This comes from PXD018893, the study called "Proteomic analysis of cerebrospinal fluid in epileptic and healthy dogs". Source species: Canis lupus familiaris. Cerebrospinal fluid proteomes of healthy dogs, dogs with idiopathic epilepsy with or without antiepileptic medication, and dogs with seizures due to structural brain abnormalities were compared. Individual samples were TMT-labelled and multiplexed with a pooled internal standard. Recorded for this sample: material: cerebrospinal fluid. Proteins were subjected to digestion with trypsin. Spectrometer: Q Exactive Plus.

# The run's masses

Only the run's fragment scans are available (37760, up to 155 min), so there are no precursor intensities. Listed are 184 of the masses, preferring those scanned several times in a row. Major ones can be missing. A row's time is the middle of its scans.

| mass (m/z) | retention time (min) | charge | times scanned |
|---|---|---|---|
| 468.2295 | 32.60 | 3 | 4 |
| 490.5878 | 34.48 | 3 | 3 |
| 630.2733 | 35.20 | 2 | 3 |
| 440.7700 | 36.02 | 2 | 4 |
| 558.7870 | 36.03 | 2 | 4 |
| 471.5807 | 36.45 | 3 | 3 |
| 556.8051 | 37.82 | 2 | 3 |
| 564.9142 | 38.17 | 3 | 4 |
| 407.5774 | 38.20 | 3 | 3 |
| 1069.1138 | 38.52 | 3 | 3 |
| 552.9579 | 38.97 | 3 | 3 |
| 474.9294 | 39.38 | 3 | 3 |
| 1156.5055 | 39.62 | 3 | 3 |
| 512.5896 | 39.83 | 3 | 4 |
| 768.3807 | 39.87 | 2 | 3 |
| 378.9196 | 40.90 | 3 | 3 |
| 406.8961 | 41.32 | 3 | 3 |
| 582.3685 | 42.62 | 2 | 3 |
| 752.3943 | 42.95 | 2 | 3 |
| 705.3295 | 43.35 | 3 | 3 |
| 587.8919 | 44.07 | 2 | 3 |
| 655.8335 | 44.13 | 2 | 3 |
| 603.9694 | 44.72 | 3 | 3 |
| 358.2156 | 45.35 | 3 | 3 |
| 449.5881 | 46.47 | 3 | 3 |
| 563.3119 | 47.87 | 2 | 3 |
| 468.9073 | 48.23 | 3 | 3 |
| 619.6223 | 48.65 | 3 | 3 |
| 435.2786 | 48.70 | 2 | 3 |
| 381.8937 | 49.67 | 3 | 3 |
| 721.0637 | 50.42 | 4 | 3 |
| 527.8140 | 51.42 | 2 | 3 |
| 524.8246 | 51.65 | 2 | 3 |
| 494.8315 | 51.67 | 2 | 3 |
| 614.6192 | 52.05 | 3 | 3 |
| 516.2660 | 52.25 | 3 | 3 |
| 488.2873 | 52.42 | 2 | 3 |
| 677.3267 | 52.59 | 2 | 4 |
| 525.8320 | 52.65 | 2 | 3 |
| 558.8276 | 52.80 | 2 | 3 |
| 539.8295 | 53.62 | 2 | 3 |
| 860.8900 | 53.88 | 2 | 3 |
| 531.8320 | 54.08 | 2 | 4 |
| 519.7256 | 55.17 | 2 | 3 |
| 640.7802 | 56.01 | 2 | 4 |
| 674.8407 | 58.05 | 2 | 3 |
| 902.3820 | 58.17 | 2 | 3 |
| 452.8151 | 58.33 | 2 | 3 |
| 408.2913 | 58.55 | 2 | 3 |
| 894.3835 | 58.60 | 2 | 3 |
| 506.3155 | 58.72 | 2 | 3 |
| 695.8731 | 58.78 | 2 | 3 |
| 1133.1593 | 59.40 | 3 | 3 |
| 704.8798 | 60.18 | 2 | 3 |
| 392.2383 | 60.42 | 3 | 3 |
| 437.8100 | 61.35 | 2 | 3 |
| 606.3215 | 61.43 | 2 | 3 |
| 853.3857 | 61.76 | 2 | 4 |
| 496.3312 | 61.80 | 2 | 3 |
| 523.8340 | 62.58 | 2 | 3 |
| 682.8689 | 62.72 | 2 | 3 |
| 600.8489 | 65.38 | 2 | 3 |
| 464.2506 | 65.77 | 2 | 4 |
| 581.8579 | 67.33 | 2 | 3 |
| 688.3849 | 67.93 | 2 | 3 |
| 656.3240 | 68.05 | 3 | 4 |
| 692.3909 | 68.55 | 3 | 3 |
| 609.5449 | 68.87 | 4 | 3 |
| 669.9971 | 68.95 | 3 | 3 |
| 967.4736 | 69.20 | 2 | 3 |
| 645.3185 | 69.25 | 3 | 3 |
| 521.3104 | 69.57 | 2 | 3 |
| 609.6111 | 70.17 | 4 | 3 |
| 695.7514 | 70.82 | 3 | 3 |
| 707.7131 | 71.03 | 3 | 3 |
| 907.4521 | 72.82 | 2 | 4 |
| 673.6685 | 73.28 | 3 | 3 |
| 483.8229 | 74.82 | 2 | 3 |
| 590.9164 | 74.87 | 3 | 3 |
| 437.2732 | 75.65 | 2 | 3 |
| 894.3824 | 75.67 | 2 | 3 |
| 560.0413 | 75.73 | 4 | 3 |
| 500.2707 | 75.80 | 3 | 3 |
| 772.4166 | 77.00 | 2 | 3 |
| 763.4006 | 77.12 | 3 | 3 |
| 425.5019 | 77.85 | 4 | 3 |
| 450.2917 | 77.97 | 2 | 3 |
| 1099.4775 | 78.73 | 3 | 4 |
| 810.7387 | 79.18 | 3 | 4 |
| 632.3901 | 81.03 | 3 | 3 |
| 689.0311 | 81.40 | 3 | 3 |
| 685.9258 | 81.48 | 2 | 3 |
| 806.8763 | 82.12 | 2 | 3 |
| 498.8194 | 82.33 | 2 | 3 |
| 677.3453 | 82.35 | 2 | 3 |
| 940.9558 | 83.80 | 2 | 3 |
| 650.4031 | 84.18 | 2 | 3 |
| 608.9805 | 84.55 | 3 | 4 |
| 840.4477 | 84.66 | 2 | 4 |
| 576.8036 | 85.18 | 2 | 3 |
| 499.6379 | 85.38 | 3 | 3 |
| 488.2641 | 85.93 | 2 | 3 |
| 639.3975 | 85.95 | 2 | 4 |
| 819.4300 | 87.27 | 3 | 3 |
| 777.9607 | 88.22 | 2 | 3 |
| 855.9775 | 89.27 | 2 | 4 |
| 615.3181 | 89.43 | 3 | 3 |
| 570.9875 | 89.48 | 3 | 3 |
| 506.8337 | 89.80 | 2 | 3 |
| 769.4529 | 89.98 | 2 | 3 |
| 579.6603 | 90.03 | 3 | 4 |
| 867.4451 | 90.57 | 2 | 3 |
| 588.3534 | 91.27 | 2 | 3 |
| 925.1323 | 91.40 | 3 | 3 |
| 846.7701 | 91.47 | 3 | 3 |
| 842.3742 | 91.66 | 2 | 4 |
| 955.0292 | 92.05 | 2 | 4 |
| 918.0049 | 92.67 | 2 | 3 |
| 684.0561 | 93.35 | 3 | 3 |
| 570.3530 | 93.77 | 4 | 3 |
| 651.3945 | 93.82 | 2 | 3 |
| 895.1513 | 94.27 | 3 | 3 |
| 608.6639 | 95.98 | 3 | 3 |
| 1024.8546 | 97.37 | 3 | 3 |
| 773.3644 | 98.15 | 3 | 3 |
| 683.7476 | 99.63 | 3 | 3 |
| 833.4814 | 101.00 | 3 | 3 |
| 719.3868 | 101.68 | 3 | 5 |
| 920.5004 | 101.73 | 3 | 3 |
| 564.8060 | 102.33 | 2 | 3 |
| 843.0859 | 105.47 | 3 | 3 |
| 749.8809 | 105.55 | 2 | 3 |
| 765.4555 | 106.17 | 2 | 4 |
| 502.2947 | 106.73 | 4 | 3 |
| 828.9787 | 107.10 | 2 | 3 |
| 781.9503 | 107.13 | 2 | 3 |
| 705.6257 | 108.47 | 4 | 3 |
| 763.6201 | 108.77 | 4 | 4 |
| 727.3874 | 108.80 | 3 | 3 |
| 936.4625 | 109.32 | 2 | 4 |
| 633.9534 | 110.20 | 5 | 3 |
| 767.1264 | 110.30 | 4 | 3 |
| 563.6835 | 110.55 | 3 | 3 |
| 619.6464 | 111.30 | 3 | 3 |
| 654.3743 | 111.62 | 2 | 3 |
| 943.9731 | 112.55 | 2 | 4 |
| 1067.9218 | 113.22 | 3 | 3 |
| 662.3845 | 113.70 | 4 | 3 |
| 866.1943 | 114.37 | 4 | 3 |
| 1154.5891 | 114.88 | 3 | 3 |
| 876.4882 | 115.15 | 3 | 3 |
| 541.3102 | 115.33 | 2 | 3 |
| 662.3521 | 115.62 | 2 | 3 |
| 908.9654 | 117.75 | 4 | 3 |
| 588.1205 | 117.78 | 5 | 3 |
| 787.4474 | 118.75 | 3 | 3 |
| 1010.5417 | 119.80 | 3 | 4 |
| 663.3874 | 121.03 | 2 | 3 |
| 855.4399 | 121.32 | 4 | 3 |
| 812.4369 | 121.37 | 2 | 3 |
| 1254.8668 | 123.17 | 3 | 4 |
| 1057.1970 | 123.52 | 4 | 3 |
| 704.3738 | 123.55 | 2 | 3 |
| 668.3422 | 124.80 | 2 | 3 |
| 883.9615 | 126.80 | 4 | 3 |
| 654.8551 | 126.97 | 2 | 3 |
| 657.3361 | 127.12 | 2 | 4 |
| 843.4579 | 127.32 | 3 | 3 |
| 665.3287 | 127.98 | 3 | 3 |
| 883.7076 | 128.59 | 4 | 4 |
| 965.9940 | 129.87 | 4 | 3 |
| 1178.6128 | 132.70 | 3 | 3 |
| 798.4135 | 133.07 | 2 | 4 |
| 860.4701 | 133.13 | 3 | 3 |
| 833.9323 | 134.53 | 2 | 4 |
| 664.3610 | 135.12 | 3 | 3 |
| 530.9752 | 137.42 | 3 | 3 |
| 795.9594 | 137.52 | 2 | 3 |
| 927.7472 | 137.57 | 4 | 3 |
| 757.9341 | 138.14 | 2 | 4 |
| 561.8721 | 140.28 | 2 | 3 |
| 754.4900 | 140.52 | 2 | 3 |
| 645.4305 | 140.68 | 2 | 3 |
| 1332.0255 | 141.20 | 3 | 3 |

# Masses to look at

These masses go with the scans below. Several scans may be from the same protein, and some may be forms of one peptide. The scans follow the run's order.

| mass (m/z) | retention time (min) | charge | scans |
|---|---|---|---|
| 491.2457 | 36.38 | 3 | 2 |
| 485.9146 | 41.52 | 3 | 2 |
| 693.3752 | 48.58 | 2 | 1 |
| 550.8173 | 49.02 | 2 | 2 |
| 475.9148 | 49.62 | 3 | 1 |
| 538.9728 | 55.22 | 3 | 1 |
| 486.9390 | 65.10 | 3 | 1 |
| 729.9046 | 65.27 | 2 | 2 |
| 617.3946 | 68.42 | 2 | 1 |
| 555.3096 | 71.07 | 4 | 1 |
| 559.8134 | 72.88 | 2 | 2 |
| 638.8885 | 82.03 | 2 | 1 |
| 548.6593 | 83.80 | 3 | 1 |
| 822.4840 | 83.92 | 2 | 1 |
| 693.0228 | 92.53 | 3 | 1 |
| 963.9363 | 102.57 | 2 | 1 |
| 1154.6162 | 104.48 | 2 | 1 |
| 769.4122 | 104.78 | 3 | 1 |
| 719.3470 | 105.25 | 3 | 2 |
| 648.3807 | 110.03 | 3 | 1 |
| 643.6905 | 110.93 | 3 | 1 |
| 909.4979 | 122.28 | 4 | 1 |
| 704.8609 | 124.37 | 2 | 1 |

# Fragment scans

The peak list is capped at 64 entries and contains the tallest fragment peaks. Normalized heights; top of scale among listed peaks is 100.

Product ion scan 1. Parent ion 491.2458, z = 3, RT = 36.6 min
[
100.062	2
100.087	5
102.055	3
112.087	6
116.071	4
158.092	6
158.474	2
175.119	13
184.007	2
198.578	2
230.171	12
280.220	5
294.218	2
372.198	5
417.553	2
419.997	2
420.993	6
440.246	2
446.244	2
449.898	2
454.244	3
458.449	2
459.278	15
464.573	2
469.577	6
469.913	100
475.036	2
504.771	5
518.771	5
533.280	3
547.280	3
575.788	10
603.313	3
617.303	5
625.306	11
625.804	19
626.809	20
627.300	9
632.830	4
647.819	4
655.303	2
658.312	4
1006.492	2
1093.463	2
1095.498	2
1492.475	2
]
First choice: (+229.16)-K(+229.16)C(+57.02)C(+57.02)EGGM(+15.99)R, probable
Protein: Complement C3 (C3, A0A8C0NYP3)
Matched peaks: 102.06 (imm(E)), 112.09 (imm(R-NH3)), 158.09 (y1-NH3), 175.12 (y1), 230.17 (tag ion), 294.22 (b1²⁺), 372.20 (y4-CH4SO), 454.24 (b3²⁺), 469.91 (precursor-CH4SO³⁺), 518.77 (b4²⁺), 547.28 (b5²⁺), 575.79 (b6²⁺)

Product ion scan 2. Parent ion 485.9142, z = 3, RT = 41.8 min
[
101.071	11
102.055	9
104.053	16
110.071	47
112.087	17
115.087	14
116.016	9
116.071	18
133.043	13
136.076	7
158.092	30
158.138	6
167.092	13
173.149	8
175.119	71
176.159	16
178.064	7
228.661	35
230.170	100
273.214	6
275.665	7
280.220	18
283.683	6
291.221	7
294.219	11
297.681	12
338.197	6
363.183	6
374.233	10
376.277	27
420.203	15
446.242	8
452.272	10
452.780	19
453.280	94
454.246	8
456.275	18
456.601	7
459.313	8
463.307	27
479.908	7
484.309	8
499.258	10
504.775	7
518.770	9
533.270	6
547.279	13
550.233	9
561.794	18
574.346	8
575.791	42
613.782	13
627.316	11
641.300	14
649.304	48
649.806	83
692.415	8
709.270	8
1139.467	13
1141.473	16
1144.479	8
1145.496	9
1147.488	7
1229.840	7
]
Compared with scan 1, the neutral mass is about 15.99 Da lighter. Shared peaks include that scan's b1²⁺, b3²⁺, b4²⁺, b5²⁺, b6²⁺ and y1.
First choice: (+229.16)-K(+229.16)C(+57.02)C(+57.02)EGGMR, confident
Protein: Complement C3 (C3, A0A8C0NYP3)
Matched peaks: 102.06 (imm(E)), 104.05 (imm(M)), 112.09 (imm(R-NH3)), 133.04 (imm(C(cam))), 158.09 (y1-NH3), 175.12 (y1), 230.17 (tag ion), 294.22 (b1²⁺), 363.18 (y3), 374.23 (b2²⁺), 420.20 (y4), 454.25 (b3²⁺), 479.91 (precursor-H2O³⁺), 518.77 (b4²⁺), 547.28 (b5²⁺), 575.79 (b6²⁺), 641.30 (b7²⁺), 709.27 (y6)

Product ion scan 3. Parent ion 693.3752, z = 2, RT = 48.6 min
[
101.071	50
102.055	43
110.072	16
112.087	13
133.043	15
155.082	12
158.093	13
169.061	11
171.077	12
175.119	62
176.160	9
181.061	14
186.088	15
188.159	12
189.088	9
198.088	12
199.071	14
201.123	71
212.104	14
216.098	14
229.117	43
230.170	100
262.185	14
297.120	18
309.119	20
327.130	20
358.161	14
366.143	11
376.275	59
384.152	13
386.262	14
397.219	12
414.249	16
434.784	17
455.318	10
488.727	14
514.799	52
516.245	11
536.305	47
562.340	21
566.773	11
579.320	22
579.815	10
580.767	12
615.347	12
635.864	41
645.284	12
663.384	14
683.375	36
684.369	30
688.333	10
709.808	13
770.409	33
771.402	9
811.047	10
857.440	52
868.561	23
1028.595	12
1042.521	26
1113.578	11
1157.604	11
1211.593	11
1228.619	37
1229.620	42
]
First choice: DLEC(+57.02)PK(+229.16)PAAR, confident
Protein: Complement C3 (C3, A0A8C0NYP3)
Matched peaks: 102.06 (imm(E)), 112.09 (imm(R-NH3)), 133.04 (imm(C(cam))), 158.09 (y1-NH3), 175.12 (y1), 201.12 (a2), 229.12 (b2), 230.17 (tag ion), 358.16 (b3), 386.26 (y5²⁺), 397.22 (y4-NH3), 414.25 (y4), 434.78 (y6²⁺), 514.80 (y7²⁺), 579.32 (y8²⁺), 635.86 (y9²⁺), 684.37 (precursor-H2O²⁺), 868.56 (y6), 1028.60 (y7)

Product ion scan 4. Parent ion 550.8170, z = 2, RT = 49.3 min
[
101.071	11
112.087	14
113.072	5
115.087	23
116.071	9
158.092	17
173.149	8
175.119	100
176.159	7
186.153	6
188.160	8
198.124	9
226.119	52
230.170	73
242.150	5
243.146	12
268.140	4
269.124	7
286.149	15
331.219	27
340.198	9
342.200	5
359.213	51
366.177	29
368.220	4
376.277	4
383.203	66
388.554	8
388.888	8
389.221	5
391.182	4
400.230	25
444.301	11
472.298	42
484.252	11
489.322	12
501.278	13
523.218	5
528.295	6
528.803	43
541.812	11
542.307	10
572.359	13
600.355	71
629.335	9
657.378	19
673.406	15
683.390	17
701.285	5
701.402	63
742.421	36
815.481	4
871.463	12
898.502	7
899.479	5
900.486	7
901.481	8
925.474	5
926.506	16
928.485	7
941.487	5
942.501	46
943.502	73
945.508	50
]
First choice: (+229.16)-ELQTPQR, probable
Protein: Complement C3 (C3, A0A8C0NYP3)
Matched peaks: 101.07 (imm(Q)), 112.09 (imm(R-NH3)), 158.09 (y1-NH3), 175.12 (y1), 198.12 (int PQ-CO), 226.12 (int PQ), 230.17 (tag ion), 242.15 (int LQ), 286.15 (y2-NH3), 331.22 (a1), 359.21 (b1), 383.20 (y3-NH3), 400.23 (y3), 444.30 (a2), 472.30 (b2), 484.25 (y4-NH3), 501.28 (y4), 541.81 (precursor-H2O²⁺), 542.31 (precursor-NH3²⁺), 572.36 (a3), 600.36 (b3), 629.34 (y5), 673.41 (a4), 683.39 (b4-H2O), 701.40 (b4), 742.42 (y6), 926.51 (b6)

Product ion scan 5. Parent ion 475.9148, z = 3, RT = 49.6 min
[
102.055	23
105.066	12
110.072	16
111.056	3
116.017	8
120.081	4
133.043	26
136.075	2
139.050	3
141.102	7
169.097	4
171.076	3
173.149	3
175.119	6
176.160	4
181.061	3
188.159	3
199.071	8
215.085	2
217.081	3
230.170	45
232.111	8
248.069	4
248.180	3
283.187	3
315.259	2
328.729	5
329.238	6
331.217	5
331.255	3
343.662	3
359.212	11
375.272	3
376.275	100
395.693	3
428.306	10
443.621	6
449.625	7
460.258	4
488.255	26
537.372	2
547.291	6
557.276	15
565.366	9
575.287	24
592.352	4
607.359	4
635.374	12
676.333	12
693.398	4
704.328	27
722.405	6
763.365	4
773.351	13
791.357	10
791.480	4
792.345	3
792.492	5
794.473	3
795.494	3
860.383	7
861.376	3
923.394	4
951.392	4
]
First choice: (+229.16)-EESESC(+57.02)VK(+229.16), confident
Protein: Complement C3 (C3, A0A8C0NYP3)
Matched peaks: 102.06 (imm(E)), 133.04 (imm(C(cam))), 199.07 (int ES-H2O), 217.08 (int ES), 230.17 (tag ion), 248.07 (int SC(+57.02)), 331.22 (a1), 359.21 (b1), 376.28 (y1), 460.26 (a2), 488.26 (b2), 547.29 (a3), 557.28 (b3-H2O), 575.29 (b3), 635.37 (y3), 676.33 (a4), 704.33 (b4), 722.41 (y4), 763.37 (a5), 773.35 (b5-H2O), 791.36 (b5), 923.39 (a6), 951.39 (b6)

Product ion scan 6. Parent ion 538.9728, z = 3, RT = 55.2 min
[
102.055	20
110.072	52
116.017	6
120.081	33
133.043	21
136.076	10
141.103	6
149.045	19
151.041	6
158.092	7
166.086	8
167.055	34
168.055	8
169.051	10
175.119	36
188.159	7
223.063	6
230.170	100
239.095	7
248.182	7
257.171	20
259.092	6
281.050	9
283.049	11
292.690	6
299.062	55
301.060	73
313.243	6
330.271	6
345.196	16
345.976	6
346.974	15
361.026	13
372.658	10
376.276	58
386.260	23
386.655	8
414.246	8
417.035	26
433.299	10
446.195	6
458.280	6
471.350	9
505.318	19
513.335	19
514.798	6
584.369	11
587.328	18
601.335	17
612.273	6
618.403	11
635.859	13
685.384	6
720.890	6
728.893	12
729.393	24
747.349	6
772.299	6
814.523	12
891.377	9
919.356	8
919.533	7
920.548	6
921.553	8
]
Compared with scan 3, the neutral mass is about 229.16 Da heavier. Shared peaks include scan 3's y1, y4, y5²⁺, y7²⁺ and y9²⁺. Shifted by that mass: scan 3's b2 to 458.28, b3 to 587.33.
First choice: (+229.16)-DLEC(+57.02)PK(+229.16)PAAR, confident
Protein: Complement C3 (C3, A0A8C0NYP3)
Matched peaks: 102.06 (imm(E)), 133.04 (imm(C(cam))), 158.09 (y1-NH3), 175.12 (y1), 230.17 (tag ion), 345.20 (b1), 386.26 (y5²⁺), 414.25 (y4), 458.28 (b2), 514.80 (y7²⁺), 587.33 (b3), 601.34 (b6²⁺), 635.86 (y9²⁺), 685.38 (b8²⁺), 720.89 (b9²⁺), 747.35 (b4)

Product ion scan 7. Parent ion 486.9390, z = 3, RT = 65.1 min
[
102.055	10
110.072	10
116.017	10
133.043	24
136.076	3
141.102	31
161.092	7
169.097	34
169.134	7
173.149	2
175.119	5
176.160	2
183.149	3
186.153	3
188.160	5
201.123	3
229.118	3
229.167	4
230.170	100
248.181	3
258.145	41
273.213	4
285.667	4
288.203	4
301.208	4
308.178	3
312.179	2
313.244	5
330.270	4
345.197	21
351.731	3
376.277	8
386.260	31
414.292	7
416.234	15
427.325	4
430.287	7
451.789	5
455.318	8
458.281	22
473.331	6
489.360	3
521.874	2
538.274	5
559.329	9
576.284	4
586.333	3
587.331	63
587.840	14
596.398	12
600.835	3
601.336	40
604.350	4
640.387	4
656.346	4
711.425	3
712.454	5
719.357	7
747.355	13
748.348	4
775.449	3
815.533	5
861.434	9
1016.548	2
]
Compared with scan 6, this peptide measures about 156.10 Da lighter. The peaks in common include that scan's b1, b2, b4 and b6²⁺. Shifted by that mass: that scan's y4 to 258.15 (y3 here).
First choice: (+229.16)-DLEC(+57.02)PK(+229.16)PAA, confident
Protein: Complement C3 (C3, A0A8C0NYP3)
Matched peaks: 102.06 (imm(E)), 133.04 (imm(C(cam))), 161.09 (y2), 230.17 (tag ion), 258.15 (y3), 345.20 (b1), 430.29 (a2), 458.28 (b2), 559.33 (a3), 601.34 (b6²⁺), 712.45 (y5), 719.36 (a4), 747.36 (b4)

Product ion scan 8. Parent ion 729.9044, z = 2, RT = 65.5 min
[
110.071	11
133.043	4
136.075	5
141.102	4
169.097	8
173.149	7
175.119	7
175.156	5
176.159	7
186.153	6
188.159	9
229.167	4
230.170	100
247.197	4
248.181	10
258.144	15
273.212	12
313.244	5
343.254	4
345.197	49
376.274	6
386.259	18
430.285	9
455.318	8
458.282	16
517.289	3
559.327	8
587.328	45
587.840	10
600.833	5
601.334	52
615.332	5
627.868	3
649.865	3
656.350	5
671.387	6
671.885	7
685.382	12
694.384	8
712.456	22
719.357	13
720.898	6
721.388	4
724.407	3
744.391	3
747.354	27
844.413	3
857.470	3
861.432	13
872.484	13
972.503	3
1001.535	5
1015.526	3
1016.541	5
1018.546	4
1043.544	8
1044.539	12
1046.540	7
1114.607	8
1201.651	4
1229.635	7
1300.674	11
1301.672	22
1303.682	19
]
Same neutral mass as scan 7, at another charge and at about the same time. Shared peaks include scan 7's b1, b2, b4, b6²⁺, y3 and y5.
First choice: (+229.16)-DLEC(+57.02)PK(+229.16)PAA, confident
Protein: Complement C3 (C3, A0A8C0NYP3)
Matched peaks: 133.04 (imm(C(cam))), 141.10 (int PA-CO), 169.10 (int PA), 230.17 (tag ion), 258.14 (y3), 345.20 (b1), 430.29 (a2), 455.32 (int PK(+229.16)), 458.28 (b2), 559.33 (a3), 587.33 (b3), 601.33 (b6²⁺), 649.87 (b7²⁺), 685.38 (b8²⁺), 712.46 (y5), 719.36 (a4), 720.90 (precursor-H2O²⁺), 721.39 (precursor-NH3²⁺), 744.39 (int EC(+57.02)PK(+229.16)), 747.35 (b4), 844.41 (b5), 872.48 (y6), 1001.54 (y7), 1114.61 (y8), 1201.65 (b6)

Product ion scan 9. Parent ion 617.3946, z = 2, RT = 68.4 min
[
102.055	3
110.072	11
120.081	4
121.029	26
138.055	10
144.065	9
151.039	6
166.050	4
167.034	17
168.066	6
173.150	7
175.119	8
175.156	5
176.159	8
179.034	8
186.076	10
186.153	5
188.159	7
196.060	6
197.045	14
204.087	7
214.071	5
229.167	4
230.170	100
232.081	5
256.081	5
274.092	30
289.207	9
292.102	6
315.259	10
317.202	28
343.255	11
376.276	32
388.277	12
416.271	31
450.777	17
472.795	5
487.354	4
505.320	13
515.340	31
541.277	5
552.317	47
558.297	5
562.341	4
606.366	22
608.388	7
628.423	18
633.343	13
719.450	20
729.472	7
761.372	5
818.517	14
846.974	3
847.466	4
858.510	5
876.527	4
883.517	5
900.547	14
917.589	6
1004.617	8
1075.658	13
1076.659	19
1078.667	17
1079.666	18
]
First choice: (+229.16)-SVVLTEK(+229.16), confident
Protein: Complement C3 (C3, A0A8C0NYP3)
Matched peaks: 102.06 (imm(E)), 230.17 (tag ion), 289.21 (a1), 317.20 (b1), 376.28 (y1), 388.28 (a2), 416.27 (b2), 505.32 (y2), 515.34 (b3), 606.37 (y3), 608.39 (precursor-H2O²⁺), 628.42 (b4), 719.45 (y4), 729.47 (b5), 818.52 (y5), 858.51 (b6), 917.59 (y6)

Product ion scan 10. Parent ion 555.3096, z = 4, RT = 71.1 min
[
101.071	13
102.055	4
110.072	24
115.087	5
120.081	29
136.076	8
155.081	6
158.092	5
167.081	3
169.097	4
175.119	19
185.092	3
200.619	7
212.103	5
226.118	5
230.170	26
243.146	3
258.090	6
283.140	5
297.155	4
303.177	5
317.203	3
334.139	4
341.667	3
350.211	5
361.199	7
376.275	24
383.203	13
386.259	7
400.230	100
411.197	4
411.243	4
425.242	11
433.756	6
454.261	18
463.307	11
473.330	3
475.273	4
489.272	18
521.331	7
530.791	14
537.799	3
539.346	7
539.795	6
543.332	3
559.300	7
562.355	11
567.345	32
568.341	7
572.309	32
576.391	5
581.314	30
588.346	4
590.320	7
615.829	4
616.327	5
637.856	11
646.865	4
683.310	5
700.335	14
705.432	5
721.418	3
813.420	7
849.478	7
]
First choice: (+229.16)-SHLPGQQTTLIIQGDPGAR, confident
Protein: Complement C3 (C3, A0A8C0NYP3)
Matched peaks: 101.07 (imm(Q)), 110.07 (imm(H)), 155.08 (int PG), 158.09 (y1-NH3), 175.12 (y1), 200.62 (y4²⁺), 226.12 (int PGA), 230.17 (tag ion), 283.14 (int PGQ), 303.18 (y3), 317.20 (b1), 341.67 (y7-H2O²⁺), 383.20 (y4-NH3), 400.23 (y4), 411.20 (int PGQQ), 425.24 (b6²⁺), 454.26 (b2), 489.27 (b7²⁺), 530.79 (b8-H2O²⁺), 539.35 (a3), 539.80 (b8²⁺), 567.35 (b3), 581.31 (b9-H2O²⁺), 590.32 (b9²⁺), 637.86 (b10-H2O²⁺), 646.87 (b10²⁺), 683.31 (y7-NH3), 700.34 (y7), 721.42 (b5), 813.42 (y8), 849.48 (b6)

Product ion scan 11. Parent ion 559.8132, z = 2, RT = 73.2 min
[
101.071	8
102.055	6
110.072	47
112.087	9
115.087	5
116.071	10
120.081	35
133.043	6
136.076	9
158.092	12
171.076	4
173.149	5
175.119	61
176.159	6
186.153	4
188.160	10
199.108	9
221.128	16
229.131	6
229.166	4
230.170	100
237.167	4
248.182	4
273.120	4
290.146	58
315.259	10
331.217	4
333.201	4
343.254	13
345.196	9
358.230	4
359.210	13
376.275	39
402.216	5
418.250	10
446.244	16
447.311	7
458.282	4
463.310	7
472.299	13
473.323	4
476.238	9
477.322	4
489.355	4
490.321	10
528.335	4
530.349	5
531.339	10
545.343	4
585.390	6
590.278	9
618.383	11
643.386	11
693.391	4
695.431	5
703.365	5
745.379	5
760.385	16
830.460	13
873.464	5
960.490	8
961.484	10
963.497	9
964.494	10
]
First choice: (+229.16)-MDNLGLAR, confident
Protein: Complement C3 (C3, A0A8C0NYP3)
Matched peaks: 112.09 (imm(R-NH3)), 158.09 (y1-NH3), 175.12 (y1), 229.13 (y2-NH3), 230.17 (tag ion), 476.24 (b2), 590.28 (b3), 643.39 (y6), 703.37 (b4), 760.39 (b5), 873.46 (b6)

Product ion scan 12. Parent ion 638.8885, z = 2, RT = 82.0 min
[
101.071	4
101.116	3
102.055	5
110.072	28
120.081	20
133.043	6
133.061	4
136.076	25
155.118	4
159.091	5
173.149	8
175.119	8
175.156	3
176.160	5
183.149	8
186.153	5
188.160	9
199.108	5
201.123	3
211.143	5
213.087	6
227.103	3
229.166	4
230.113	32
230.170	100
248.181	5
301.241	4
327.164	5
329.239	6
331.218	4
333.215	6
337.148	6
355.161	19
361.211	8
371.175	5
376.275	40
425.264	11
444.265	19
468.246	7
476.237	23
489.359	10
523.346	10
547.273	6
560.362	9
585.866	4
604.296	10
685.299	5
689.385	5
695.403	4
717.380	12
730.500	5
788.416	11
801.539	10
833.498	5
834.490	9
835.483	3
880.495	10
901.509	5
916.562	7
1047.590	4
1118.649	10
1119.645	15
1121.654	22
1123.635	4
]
First choice: (+229.16)-MDAGLALK(+229.16), confident
Protein: Complement C3 (C3, A0A8C0NYP3)
Matched peaks: 230.17 (tag ion), 333.22 (a1), 361.21 (b1), 376.28 (y1), 476.24 (b2), 489.36 (y2), 547.27 (b3), 604.30 (b4), 689.39 (a5), 717.38 (b5), 730.50 (y5), 788.42 (b6), 801.54 (y6), 901.51 (b7), 916.56 (y7)

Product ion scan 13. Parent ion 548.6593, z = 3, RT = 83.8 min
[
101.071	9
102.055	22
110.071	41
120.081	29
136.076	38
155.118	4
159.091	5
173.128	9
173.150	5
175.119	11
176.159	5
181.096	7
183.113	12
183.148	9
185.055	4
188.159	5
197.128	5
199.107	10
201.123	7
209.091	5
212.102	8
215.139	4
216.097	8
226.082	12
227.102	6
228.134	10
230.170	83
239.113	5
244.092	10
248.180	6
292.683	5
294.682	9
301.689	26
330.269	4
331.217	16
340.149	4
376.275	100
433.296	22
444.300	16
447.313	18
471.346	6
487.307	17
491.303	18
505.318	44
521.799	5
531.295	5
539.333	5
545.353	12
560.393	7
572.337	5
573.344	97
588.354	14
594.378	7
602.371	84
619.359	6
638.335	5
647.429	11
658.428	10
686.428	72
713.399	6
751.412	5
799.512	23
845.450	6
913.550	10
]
First choice: (+229.16)-TIEILNEPEK(+229.16), confident
Protein: Complement C3 (C3, A0A8C0NYP3)
Matched peaks: 102.06 (imm(E)), 199.11 (int EP-CO), 209.09 (int EP-H2O), 216.10 (int NE-CO), 226.08 (int NE-H2O), 227.10 (int EP), 228.13 (int LN), 230.17 (tag ion), 244.09 (int NE), 292.68 (y3-H2O²⁺), 301.69 (y3²⁺), 331.22 (b1), 376.28 (y1), 444.30 (b2), 487.31 (y2-H2O), 505.32 (y2), 545.35 (a3), 573.34 (b3), 602.37 (y3), 686.43 (b4), 713.40 (y4-H2O), 799.51 (b5), 845.45 (y5), 913.55 (b6)

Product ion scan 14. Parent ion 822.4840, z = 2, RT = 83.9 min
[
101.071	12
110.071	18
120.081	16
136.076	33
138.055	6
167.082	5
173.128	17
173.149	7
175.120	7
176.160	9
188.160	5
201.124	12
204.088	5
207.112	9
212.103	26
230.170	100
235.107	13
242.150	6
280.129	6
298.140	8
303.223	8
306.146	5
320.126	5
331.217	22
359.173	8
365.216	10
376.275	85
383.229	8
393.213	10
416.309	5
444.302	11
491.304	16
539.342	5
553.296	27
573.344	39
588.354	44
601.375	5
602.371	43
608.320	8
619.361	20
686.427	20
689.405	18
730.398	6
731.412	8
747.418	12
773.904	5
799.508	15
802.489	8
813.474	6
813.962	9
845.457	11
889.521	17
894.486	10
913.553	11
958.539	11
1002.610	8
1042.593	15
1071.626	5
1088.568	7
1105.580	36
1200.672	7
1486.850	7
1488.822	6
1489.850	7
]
The same neutral mass as scan 13, in a different charge state and at about the same time. Shared peaks include scan 13's b2, b3, b4, b5, b6, y1, y3 and y5.
First choice: (+229.16)-TIEILNEPEK(+229.16), confident
Protein: Complement C3 (C3, A0A8C0NYP3)
Matched peaks: 230.17 (tag ion), 303.22 (a1), 331.22 (b1), 376.28 (y1), 416.31 (a2), 444.30 (b2), 573.34 (b3), 602.37 (y3), 686.43 (b4), 731.41 (y4), 799.51 (b5), 813.47 (precursor-H2O²⁺), 813.96 (precursor-NH3²⁺), 845.46 (y5), 913.55 (b6), 958.54 (y6), 1042.59 (b7), 1071.63 (y7), 1200.67 (y8)

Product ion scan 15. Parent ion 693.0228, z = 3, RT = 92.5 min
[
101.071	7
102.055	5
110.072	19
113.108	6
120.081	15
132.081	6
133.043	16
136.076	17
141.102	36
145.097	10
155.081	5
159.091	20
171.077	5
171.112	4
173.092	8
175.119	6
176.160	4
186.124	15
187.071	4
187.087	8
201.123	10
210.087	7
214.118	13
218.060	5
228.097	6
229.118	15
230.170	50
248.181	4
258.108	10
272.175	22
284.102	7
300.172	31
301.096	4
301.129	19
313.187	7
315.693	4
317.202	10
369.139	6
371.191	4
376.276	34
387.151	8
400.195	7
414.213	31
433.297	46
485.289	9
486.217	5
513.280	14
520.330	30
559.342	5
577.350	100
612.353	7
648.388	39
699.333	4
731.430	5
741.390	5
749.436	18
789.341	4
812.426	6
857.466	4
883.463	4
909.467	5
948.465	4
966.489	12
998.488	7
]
First choice: IWNVVEAADIGC(+57.02)TAGSGK(+229.16), confident
Protein: Complement C3 (C3, A0A8C0NYP3)
Matched peaks: 102.06 (imm(E)), 133.04 (imm(C(cam))), 145.10 (int TA-CO), 155.08 (int TA-H2O), 159.09 (imm(W)), 171.11 (int IG), 173.09 (int TA), 186.12 (int NV-CO), 187.07 (int AD), 201.12 (int VE-CO), 214.12 (int NV), 218.06 (int GC(+57.02)), 229.12 (int VE), 230.17 (tag ion), 258.11 (int AAD), 272.18 (a2), 300.17 (b2), 301.13 (int WN), 313.19 (int NVV), 315.69 (y5-H2O²⁺), 371.19 (int VEAA), 376.28 (y1), 387.15 (int EAAD), 400.20 (int WNV), 414.21 (b3), 433.30 (y2), 485.29 (a4), 513.28 (b4), 520.33 (y3), 559.34 (y4-H2O), 577.35 (y4), 612.35 (b5), 648.39 (y5), 731.43 (y6-H2O), 741.39 (b6), 749.44 (y6), 812.43 (b7), 883.46 (b8), 909.47 (y7), 966.49 (y8), 998.49 (b9)

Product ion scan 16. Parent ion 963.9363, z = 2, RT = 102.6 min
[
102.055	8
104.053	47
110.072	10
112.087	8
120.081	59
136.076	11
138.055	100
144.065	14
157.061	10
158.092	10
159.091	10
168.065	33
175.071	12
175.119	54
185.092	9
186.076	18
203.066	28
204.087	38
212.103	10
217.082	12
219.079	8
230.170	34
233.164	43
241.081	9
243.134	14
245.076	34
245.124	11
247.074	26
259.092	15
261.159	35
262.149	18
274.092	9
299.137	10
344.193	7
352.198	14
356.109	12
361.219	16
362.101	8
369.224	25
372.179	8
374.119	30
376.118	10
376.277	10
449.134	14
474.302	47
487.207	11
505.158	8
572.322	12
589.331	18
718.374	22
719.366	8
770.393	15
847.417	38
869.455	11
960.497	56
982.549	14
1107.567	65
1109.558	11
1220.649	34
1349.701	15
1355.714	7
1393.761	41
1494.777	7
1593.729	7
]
First choice: SDMDEELFLEEDIVSR, confident
Protein: Complement C3 (C3, A0A8C0NYP3)
Matched peaks: 102.06 (imm(E)), 104.05 (imm(M)), 112.09 (imm(R-NH3)), 120.08 (imm(F)), 158.09 (y1-NH3), 175.07 (a2), 175.12 (y1), 203.07 (b2), 217.08 (int DE-CO), 219.08 (int DM-CO), 233.16 (int LF-CO), 241.08 (int EE-H2O), 243.13 (int EL), 245.08 (int DE), 245.12 (y2-NH3), 247.07 (int DM), 259.09 (int EE), 261.16 (int LF), 262.15 (y2), 344.19 (y3-NH3), 356.11 (int DEE-H2O), 361.22 (y3), 362.10 (int DMD), 372.18 (int EEL), 374.12 (int DEE), 376.12 (int MDE), 449.13 (b4), 474.30 (y4), 487.21 (int DEEL), 505.16 (int MDEE), 589.33 (y5), 718.37 (y6), 847.42 (y7), 960.50 (y8), 1107.57 (y9), 1220.65 (y10), 1349.70 (y11)

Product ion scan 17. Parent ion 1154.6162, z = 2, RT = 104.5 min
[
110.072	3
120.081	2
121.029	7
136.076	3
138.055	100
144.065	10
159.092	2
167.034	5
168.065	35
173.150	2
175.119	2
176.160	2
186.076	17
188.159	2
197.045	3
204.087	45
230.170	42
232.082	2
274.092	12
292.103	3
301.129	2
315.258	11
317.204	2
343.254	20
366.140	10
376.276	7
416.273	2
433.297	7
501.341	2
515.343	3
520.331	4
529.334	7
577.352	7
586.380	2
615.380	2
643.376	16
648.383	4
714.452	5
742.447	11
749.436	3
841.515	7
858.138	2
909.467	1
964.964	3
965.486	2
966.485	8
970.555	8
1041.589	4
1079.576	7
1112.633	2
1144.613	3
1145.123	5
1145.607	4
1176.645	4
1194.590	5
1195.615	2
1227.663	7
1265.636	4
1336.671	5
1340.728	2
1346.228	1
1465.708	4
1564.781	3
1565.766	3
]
First choice: (+229.16)-IWNVVEAADIGC(+57.02)TAGSGK(+229.16) with an M+2 precursor, confident
Protein: Complement C3 (C3, A0A8C0NYP3)
Matched peaks: 159.09 (imm(W)), 230.17 (tag ion), 315.26 (a1), 343.25 (b1), 376.28 (y1), 416.27 (y2-NH3), 433.30 (y2), 501.34 (a2), 520.33 (y3), 529.33 (b2), 577.35 (y4), 615.38 (a3), 643.38 (b3), 648.38 (y5), 714.45 (a4), 742.45 (b4), 749.44 (y6), 841.52 (b5), 909.47 (y7), 966.49 (y8), 970.56 (b6), 1041.59 (b7), 1079.58 (y9), 1112.63 (b8), 1144.61 (precursor-H2O²⁺), 1145.12 (precursor-H2O²⁺ M+1), 1194.59 (y10), 1227.66 (b9), 1265.64 (y11), 1336.67 (y12), 1340.73 (b10), 1465.71 (y13), 1564.78 (y14)

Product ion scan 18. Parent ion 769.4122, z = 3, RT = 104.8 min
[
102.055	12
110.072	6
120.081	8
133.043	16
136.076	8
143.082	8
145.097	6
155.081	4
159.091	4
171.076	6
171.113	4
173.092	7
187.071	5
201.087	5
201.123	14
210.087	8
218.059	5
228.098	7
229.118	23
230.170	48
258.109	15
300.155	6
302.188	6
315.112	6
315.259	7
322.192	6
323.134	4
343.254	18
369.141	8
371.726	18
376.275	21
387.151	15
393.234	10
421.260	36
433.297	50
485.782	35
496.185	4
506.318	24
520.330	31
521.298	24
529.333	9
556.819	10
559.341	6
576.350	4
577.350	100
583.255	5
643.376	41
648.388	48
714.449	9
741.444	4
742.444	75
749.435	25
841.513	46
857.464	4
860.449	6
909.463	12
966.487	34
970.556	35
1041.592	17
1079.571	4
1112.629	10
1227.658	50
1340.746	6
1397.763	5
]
Relative to scan 15, this peptide measures about 229.17 Da heavier. Shared peaks include scan 15's y1, y2, y3, y4, y5, y6, y7 and y8. Shifted by that mass: that scan's b2 to 529.33, b3 to 643.38, b4 to 742.44, b5 to 841.51, b6 to 970.56.
First choice: (+229.16)-IWNVVEAADIGC(+57.02)TAGSGK(+229.16), confident
Protein: Complement C3 (C3, A0A8C0NYP3)
Matched peaks: 102.06 (imm(E)), 133.04 (imm(C(cam))), 143.08 (int AA), 145.10 (int TA-CO), 155.08 (int TA-H2O), 159.09 (imm(W)), 171.11 (int IG), 173.09 (int TA), 187.07 (int AD), 201.09 (int EA), 201.12 (int VE-CO), 218.06 (int GC(+57.02)), 229.12 (int VE), 230.17 (tag ion), 258.11 (int AAD), 300.16 (int VEA), 315.26 (a1), 343.25 (b1), 376.28 (y1), 387.15 (int EAAD), 433.30 (y2), 520.33 (y3), 529.33 (b2), 559.34 (y4-H2O), 577.35 (y4), 643.38 (b3), 648.39 (y5), 714.45 (a4), 742.44 (b4), 749.44 (y6), 841.51 (b5), 909.46 (y7), 966.49 (y8), 970.56 (b6), 1041.59 (b7), 1079.57 (y9), 1112.63 (b8), 1227.66 (b9), 1340.75 (b10), 1397.76 (b11)

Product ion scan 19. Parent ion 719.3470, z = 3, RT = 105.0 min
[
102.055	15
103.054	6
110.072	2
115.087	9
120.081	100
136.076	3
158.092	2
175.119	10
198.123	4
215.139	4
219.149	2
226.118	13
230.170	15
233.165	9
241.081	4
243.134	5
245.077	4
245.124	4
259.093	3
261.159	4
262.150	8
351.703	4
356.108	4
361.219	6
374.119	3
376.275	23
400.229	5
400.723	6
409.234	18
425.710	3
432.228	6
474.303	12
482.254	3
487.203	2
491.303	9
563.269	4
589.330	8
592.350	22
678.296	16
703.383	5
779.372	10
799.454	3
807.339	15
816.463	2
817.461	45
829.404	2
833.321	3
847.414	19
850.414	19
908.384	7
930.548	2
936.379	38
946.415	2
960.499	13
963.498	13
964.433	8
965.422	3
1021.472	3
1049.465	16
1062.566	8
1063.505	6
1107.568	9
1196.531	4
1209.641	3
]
Against scan 16, this peptide measures about 229.16 Da heavier. The peaks in common include that scan's y1, y2, y3, y4, y5, y7, y8 and y9. Moved by the same mass: scan 16's b2 to 432.23, b4 to 678.30.
First choice: (+229.16)-SDMDEELFLEEDIVSR, confident
Protein: Complement C3 (C3, A0A8C0NYP3)
Matched peaks: 102.06 (imm(E)), 120.08 (imm(F)), 158.09 (y1-NH3), 175.12 (y1), 215.14 (int EL-CO), 230.17 (tag ion), 233.17 (int LF-CO), 241.08 (int EE-H2O), 243.13 (int EL), 245.08 (int DE), 245.12 (y2-NH3), 259.09 (int EE), 261.16 (int LF), 262.15 (y2), 356.11 (int DEE-H2O), 361.22 (y3), 374.12 (int DEE), 432.23 (b2), 474.30 (y4), 487.20 (int DEEL), 563.27 (b3), 589.33 (y5), 678.30 (b4), 807.34 (b5), 829.40 (y7-H2O), 847.41 (y7), 908.38 (a6), 936.38 (b6), 960.50 (y8), 1021.47 (a7), 1049.47 (b7), 1107.57 (y9), 1196.53 (b8)

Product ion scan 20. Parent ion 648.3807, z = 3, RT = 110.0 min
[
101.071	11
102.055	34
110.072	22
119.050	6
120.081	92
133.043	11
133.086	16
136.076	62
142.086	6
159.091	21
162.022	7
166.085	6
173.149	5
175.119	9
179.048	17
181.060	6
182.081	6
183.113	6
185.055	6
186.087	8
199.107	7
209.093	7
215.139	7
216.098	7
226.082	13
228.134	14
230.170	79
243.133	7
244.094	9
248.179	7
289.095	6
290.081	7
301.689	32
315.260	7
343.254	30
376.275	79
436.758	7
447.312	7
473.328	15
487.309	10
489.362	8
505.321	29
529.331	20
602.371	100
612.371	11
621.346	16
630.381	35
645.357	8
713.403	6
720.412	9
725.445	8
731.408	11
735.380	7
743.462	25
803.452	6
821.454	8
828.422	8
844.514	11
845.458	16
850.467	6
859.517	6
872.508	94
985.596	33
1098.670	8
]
Compared with scan 13, this peptide measures about 299.16 Da heavier. Recurring here: scan 13's y1, y2, y3, y3²⁺ and y5. Shifted by that mass: scan 13's b1 to 630.38 (b3 here), b2 to 743.46 (b4 here), b3 to 872.51 (b5 here), b4 to 985.60 (b6 here), b5 to 1098.67 (b7 here).
First choice: (+229.16)-LWTIEILNEPEK(+229.16), confident
Protein: Complement C3 (C3, A0A8C0NYP3)
Matched peaks: 102.06 (imm(E)), 159.09 (imm(W)), 215.14 (int TI), 216.10 (int NE-CO), 226.08 (int NE-H2O), 228.13 (int LN), 230.17 (tag ion), 243.13 (int IE), 244.09 (int NE), 301.69 (y3²⁺), 315.26 (a1), 343.25 (b1), 376.28 (y1), 487.31 (y2-H2O), 505.32 (y2), 529.33 (b2), 602.37 (y3), 612.37 (b3-H2O), 630.38 (b3), 713.40 (y4-H2O), 725.45 (b4-H2O), 731.41 (y4), 743.46 (b4), 828.42 (y5-NH3), 844.51 (a5), 845.46 (y5), 872.51 (b5), 985.60 (b6), 1098.67 (b7)

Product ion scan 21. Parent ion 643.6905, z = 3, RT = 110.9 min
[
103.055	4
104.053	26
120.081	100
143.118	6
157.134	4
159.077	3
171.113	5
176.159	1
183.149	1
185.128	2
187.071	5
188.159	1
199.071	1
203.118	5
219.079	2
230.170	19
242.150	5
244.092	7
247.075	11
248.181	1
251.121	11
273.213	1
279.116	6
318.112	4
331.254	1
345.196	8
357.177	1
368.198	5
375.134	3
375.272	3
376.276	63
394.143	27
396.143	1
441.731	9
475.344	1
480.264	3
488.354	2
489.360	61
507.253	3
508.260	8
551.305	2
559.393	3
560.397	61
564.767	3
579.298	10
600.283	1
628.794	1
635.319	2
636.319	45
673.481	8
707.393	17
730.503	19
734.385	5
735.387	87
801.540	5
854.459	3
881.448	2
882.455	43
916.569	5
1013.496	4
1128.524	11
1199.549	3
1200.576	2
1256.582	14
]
Relative to scan 12, this peptide measures about 652.29 Da heavier. The peaks in common include scan 12's y1, y2, y5, y6 and y7. Shifted by that mass: that scan's b1 to 1013.50 (b7 here), b2 to 1128.52 (b8 here), b3 to 1199.55 (b9 here), b4 to 1256.58 (b10 here).
First choice: (+229.16)-DYAGVFMDAGLALK(+229.16), confident
Protein: Complement C3 (C3, A0A8C0NYP3)
Matched peaks: 104.05 (imm(M)), 120.08 (imm(F)), 143.12 (int GL-CO), 157.13 (int LA-CO), 159.08 (int DA-CO), 171.11 (int GL), 185.13 (int LA), 187.07 (int DA), 219.08 (int MD-CO), 230.17 (tag ion), 242.15 (int AGL), 244.09 (int DAG), 247.08 (int MD), 251.12 (int FM-CO), 279.12 (int FM), 318.11 (int MDA), 345.20 (b1), 357.18 (int DAGL), 375.13 (int MDAG), 376.28 (y1), 394.14 (int FMD), 480.26 (a2), 489.36 (y2), 508.26 (b2), 551.31 (a3), 560.40 (y3), 579.30 (b3), 636.32 (b4), 673.48 (y4), 707.39 (a5), 730.50 (y5), 735.39 (b5), 801.54 (y6), 854.46 (a6), 882.46 (b6), 916.57 (y7), 1013.50 (b7), 1128.52 (b8), 1199.55 (b9), 1256.58 (b10)

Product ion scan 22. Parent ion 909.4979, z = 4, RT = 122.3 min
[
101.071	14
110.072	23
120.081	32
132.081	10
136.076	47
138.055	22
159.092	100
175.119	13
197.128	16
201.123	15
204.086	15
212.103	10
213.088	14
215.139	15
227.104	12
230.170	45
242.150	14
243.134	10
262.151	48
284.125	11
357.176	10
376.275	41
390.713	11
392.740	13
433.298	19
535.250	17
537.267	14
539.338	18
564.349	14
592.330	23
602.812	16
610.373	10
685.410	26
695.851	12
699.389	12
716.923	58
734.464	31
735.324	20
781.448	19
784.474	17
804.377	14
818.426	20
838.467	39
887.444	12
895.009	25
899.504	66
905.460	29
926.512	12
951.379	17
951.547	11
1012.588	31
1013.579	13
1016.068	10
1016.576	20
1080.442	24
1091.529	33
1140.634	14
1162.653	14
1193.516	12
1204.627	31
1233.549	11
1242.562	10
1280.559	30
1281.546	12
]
First choice: (+229.16)-SQFPESWLWTIEILNEPEK(+229.16)N(+0.98)GISTK(+229.16), probable
Protein: Complement C3 (C3, A0A8C0NYP3)
Matched peaks: 101.07 (imm(Q)), 120.08 (imm(F)), 159.09 (imm(W)), 230.17 (tag ion), 357.18 (int LNE), 376.28 (y1), 564.35 (y3), 592.33 (b3), 699.39 (int PEK(+229.16)N(+0.98)), 716.92 (y9²⁺), 734.46 (y5), 781.45 (y10²⁺), 818.43 (b5), 838.47 (y11²⁺), 887.44 (b6-H2O), 895.01 (y12²⁺), 905.46 (b6), 951.55 (y13²⁺), 1016.07 (y14²⁺), 1016.58 (y14²⁺ M+1), 1091.53 (b7), 1204.63 (b8)

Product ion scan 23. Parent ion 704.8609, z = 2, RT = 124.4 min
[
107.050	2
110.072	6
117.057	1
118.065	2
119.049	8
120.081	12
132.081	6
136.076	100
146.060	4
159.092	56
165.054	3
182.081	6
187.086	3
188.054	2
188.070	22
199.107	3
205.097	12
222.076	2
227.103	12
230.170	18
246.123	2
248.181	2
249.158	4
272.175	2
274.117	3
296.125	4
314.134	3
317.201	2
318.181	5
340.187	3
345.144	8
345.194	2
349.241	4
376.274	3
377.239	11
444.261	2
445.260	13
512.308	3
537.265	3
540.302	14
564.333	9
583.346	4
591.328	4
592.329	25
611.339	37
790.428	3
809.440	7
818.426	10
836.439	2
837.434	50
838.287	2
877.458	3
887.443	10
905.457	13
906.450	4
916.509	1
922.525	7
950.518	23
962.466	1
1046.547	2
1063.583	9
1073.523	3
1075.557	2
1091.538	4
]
Against scan 22, this peptide measures about 2226.26 Da lighter. Recurring here: scan 22's b3, b5, b6 and b7.
First choice: (+229.16)-SQFPESWLW, confident
Protein: Complement C3 (C3, A0A8C0NYP3)
Matched peaks: 120.08 (imm(F)), 159.09 (imm(W)), 187.09 (y1-H2O), 205.10 (y1), 230.17 (tag ion), 296.13 (int PES-H2O), 314.13 (int PES), 317.20 (b1), 318.18 (y2), 445.26 (b2), 564.33 (a3), 592.33 (b3), 790.43 (a5), 818.43 (b5), 877.46 (a6), 887.44 (b6-H2O), 905.46 (b6), 1073.52 (b7-H2O), 1091.54 (b7)

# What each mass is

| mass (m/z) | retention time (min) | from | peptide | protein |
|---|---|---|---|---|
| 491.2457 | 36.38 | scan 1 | (+229.16)-K(+229.16)C(+57.02)C(+57.02)EGGM(+15.99)R | Complement C3 (A0A8C0NYP3) |
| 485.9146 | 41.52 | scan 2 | (+229.16)-K(+229.16)C(+57.02)C(+57.02)EGGMR | Complement C3 (A0A8C0NYP3) |
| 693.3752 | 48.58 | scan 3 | DLEC(+57.02)PK(+229.16)PAAR | Complement C3 (A0A8C0NYP3) |
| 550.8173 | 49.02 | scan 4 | (+229.16)-ELQTPQR | Complement C3 (A0A8C0NYP3) |
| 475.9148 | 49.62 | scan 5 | (+229.16)-EESESC(+57.02)VK(+229.16) | Complement C3 (A0A8C0NYP3) |
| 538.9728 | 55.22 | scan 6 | (+229.16)-DLEC(+57.02)PK(+229.16)PAAR | Complement C3 (A0A8C0NYP3) |
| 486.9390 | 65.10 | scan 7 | (+229.16)-DLEC(+57.02)PK(+229.16)PAA | Complement C3 (A0A8C0NYP3) |
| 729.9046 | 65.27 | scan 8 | (+229.16)-DLEC(+57.02)PK(+229.16)PAA | Complement C3 (A0A8C0NYP3) |
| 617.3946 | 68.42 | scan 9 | (+229.16)-SVVLTEK(+229.16) | Complement C3 (A0A8C0NYP3) |
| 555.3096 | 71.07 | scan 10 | (+229.16)-SHLPGQQTTLIIQGDPGAR | Complement C3 (A0A8C0NYP3) |
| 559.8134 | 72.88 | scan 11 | (+229.16)-MDNLGLAR | Complement C3 (A0A8C0NYP3) |
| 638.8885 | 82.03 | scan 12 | (+229.16)-MDAGLALK(+229.16) | Complement C3 (A0A8C0NYP3) |
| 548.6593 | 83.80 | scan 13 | (+229.16)-TIEILNEPEK(+229.16) | Complement C3 (A0A8C0NYP3) |
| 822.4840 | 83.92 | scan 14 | (+229.16)-TIEILNEPEK(+229.16) | Complement C3 (A0A8C0NYP3) |
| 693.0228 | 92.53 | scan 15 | IWNVVEAADIGC(+57.02)TAGSGK(+229.16) | Complement C3 (A0A8C0NYP3) |
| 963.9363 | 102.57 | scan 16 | SDMDEELFLEEDIVSR | Complement C3 (A0A8C0NYP3) |
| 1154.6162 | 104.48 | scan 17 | (+229.16)-IWNVVEAADIGC(+57.02)TAGSGK(+229.16) with an M+2 precursor | Complement C3 (A0A8C0NYP3) |
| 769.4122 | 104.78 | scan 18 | (+229.16)-IWNVVEAADIGC(+57.02)TAGSGK(+229.16) | Complement C3 (A0A8C0NYP3) |
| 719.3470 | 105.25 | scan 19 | (+229.16)-SDMDEELFLEEDIVSR | Complement C3 (A0A8C0NYP3) |
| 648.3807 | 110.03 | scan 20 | (+229.16)-LWTIEILNEPEK(+229.16) | Complement C3 (A0A8C0NYP3) |
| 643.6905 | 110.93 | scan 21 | (+229.16)-DYAGVFMDAGLALK(+229.16) | Complement C3 (A0A8C0NYP3) |
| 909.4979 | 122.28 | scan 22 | (+229.16)-SQFPESWLWTIEILNEPEK(+229.16)N(+0.98)GISTK(+229.16) | Complement C3 (A0A8C0NYP3) |
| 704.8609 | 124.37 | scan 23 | (+229.16)-SQFPESWLW | Complement C3 (A0A8C0NYP3) |

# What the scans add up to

- Scans 1, 2, 3, 4, 5, 6, 7, 8, 9, 10, 11, 12, 13, 14, 15, 16, 17, 18, 19, 20, 21, 22 and 23: 16 peptides of Complement C3 (C3, A0A8C0NYP3). These scans cover residues 622-640, 664-695, 699-705, 707-716, 720-726, 740-747, 765-772 and 791-839 of its 1713 residues.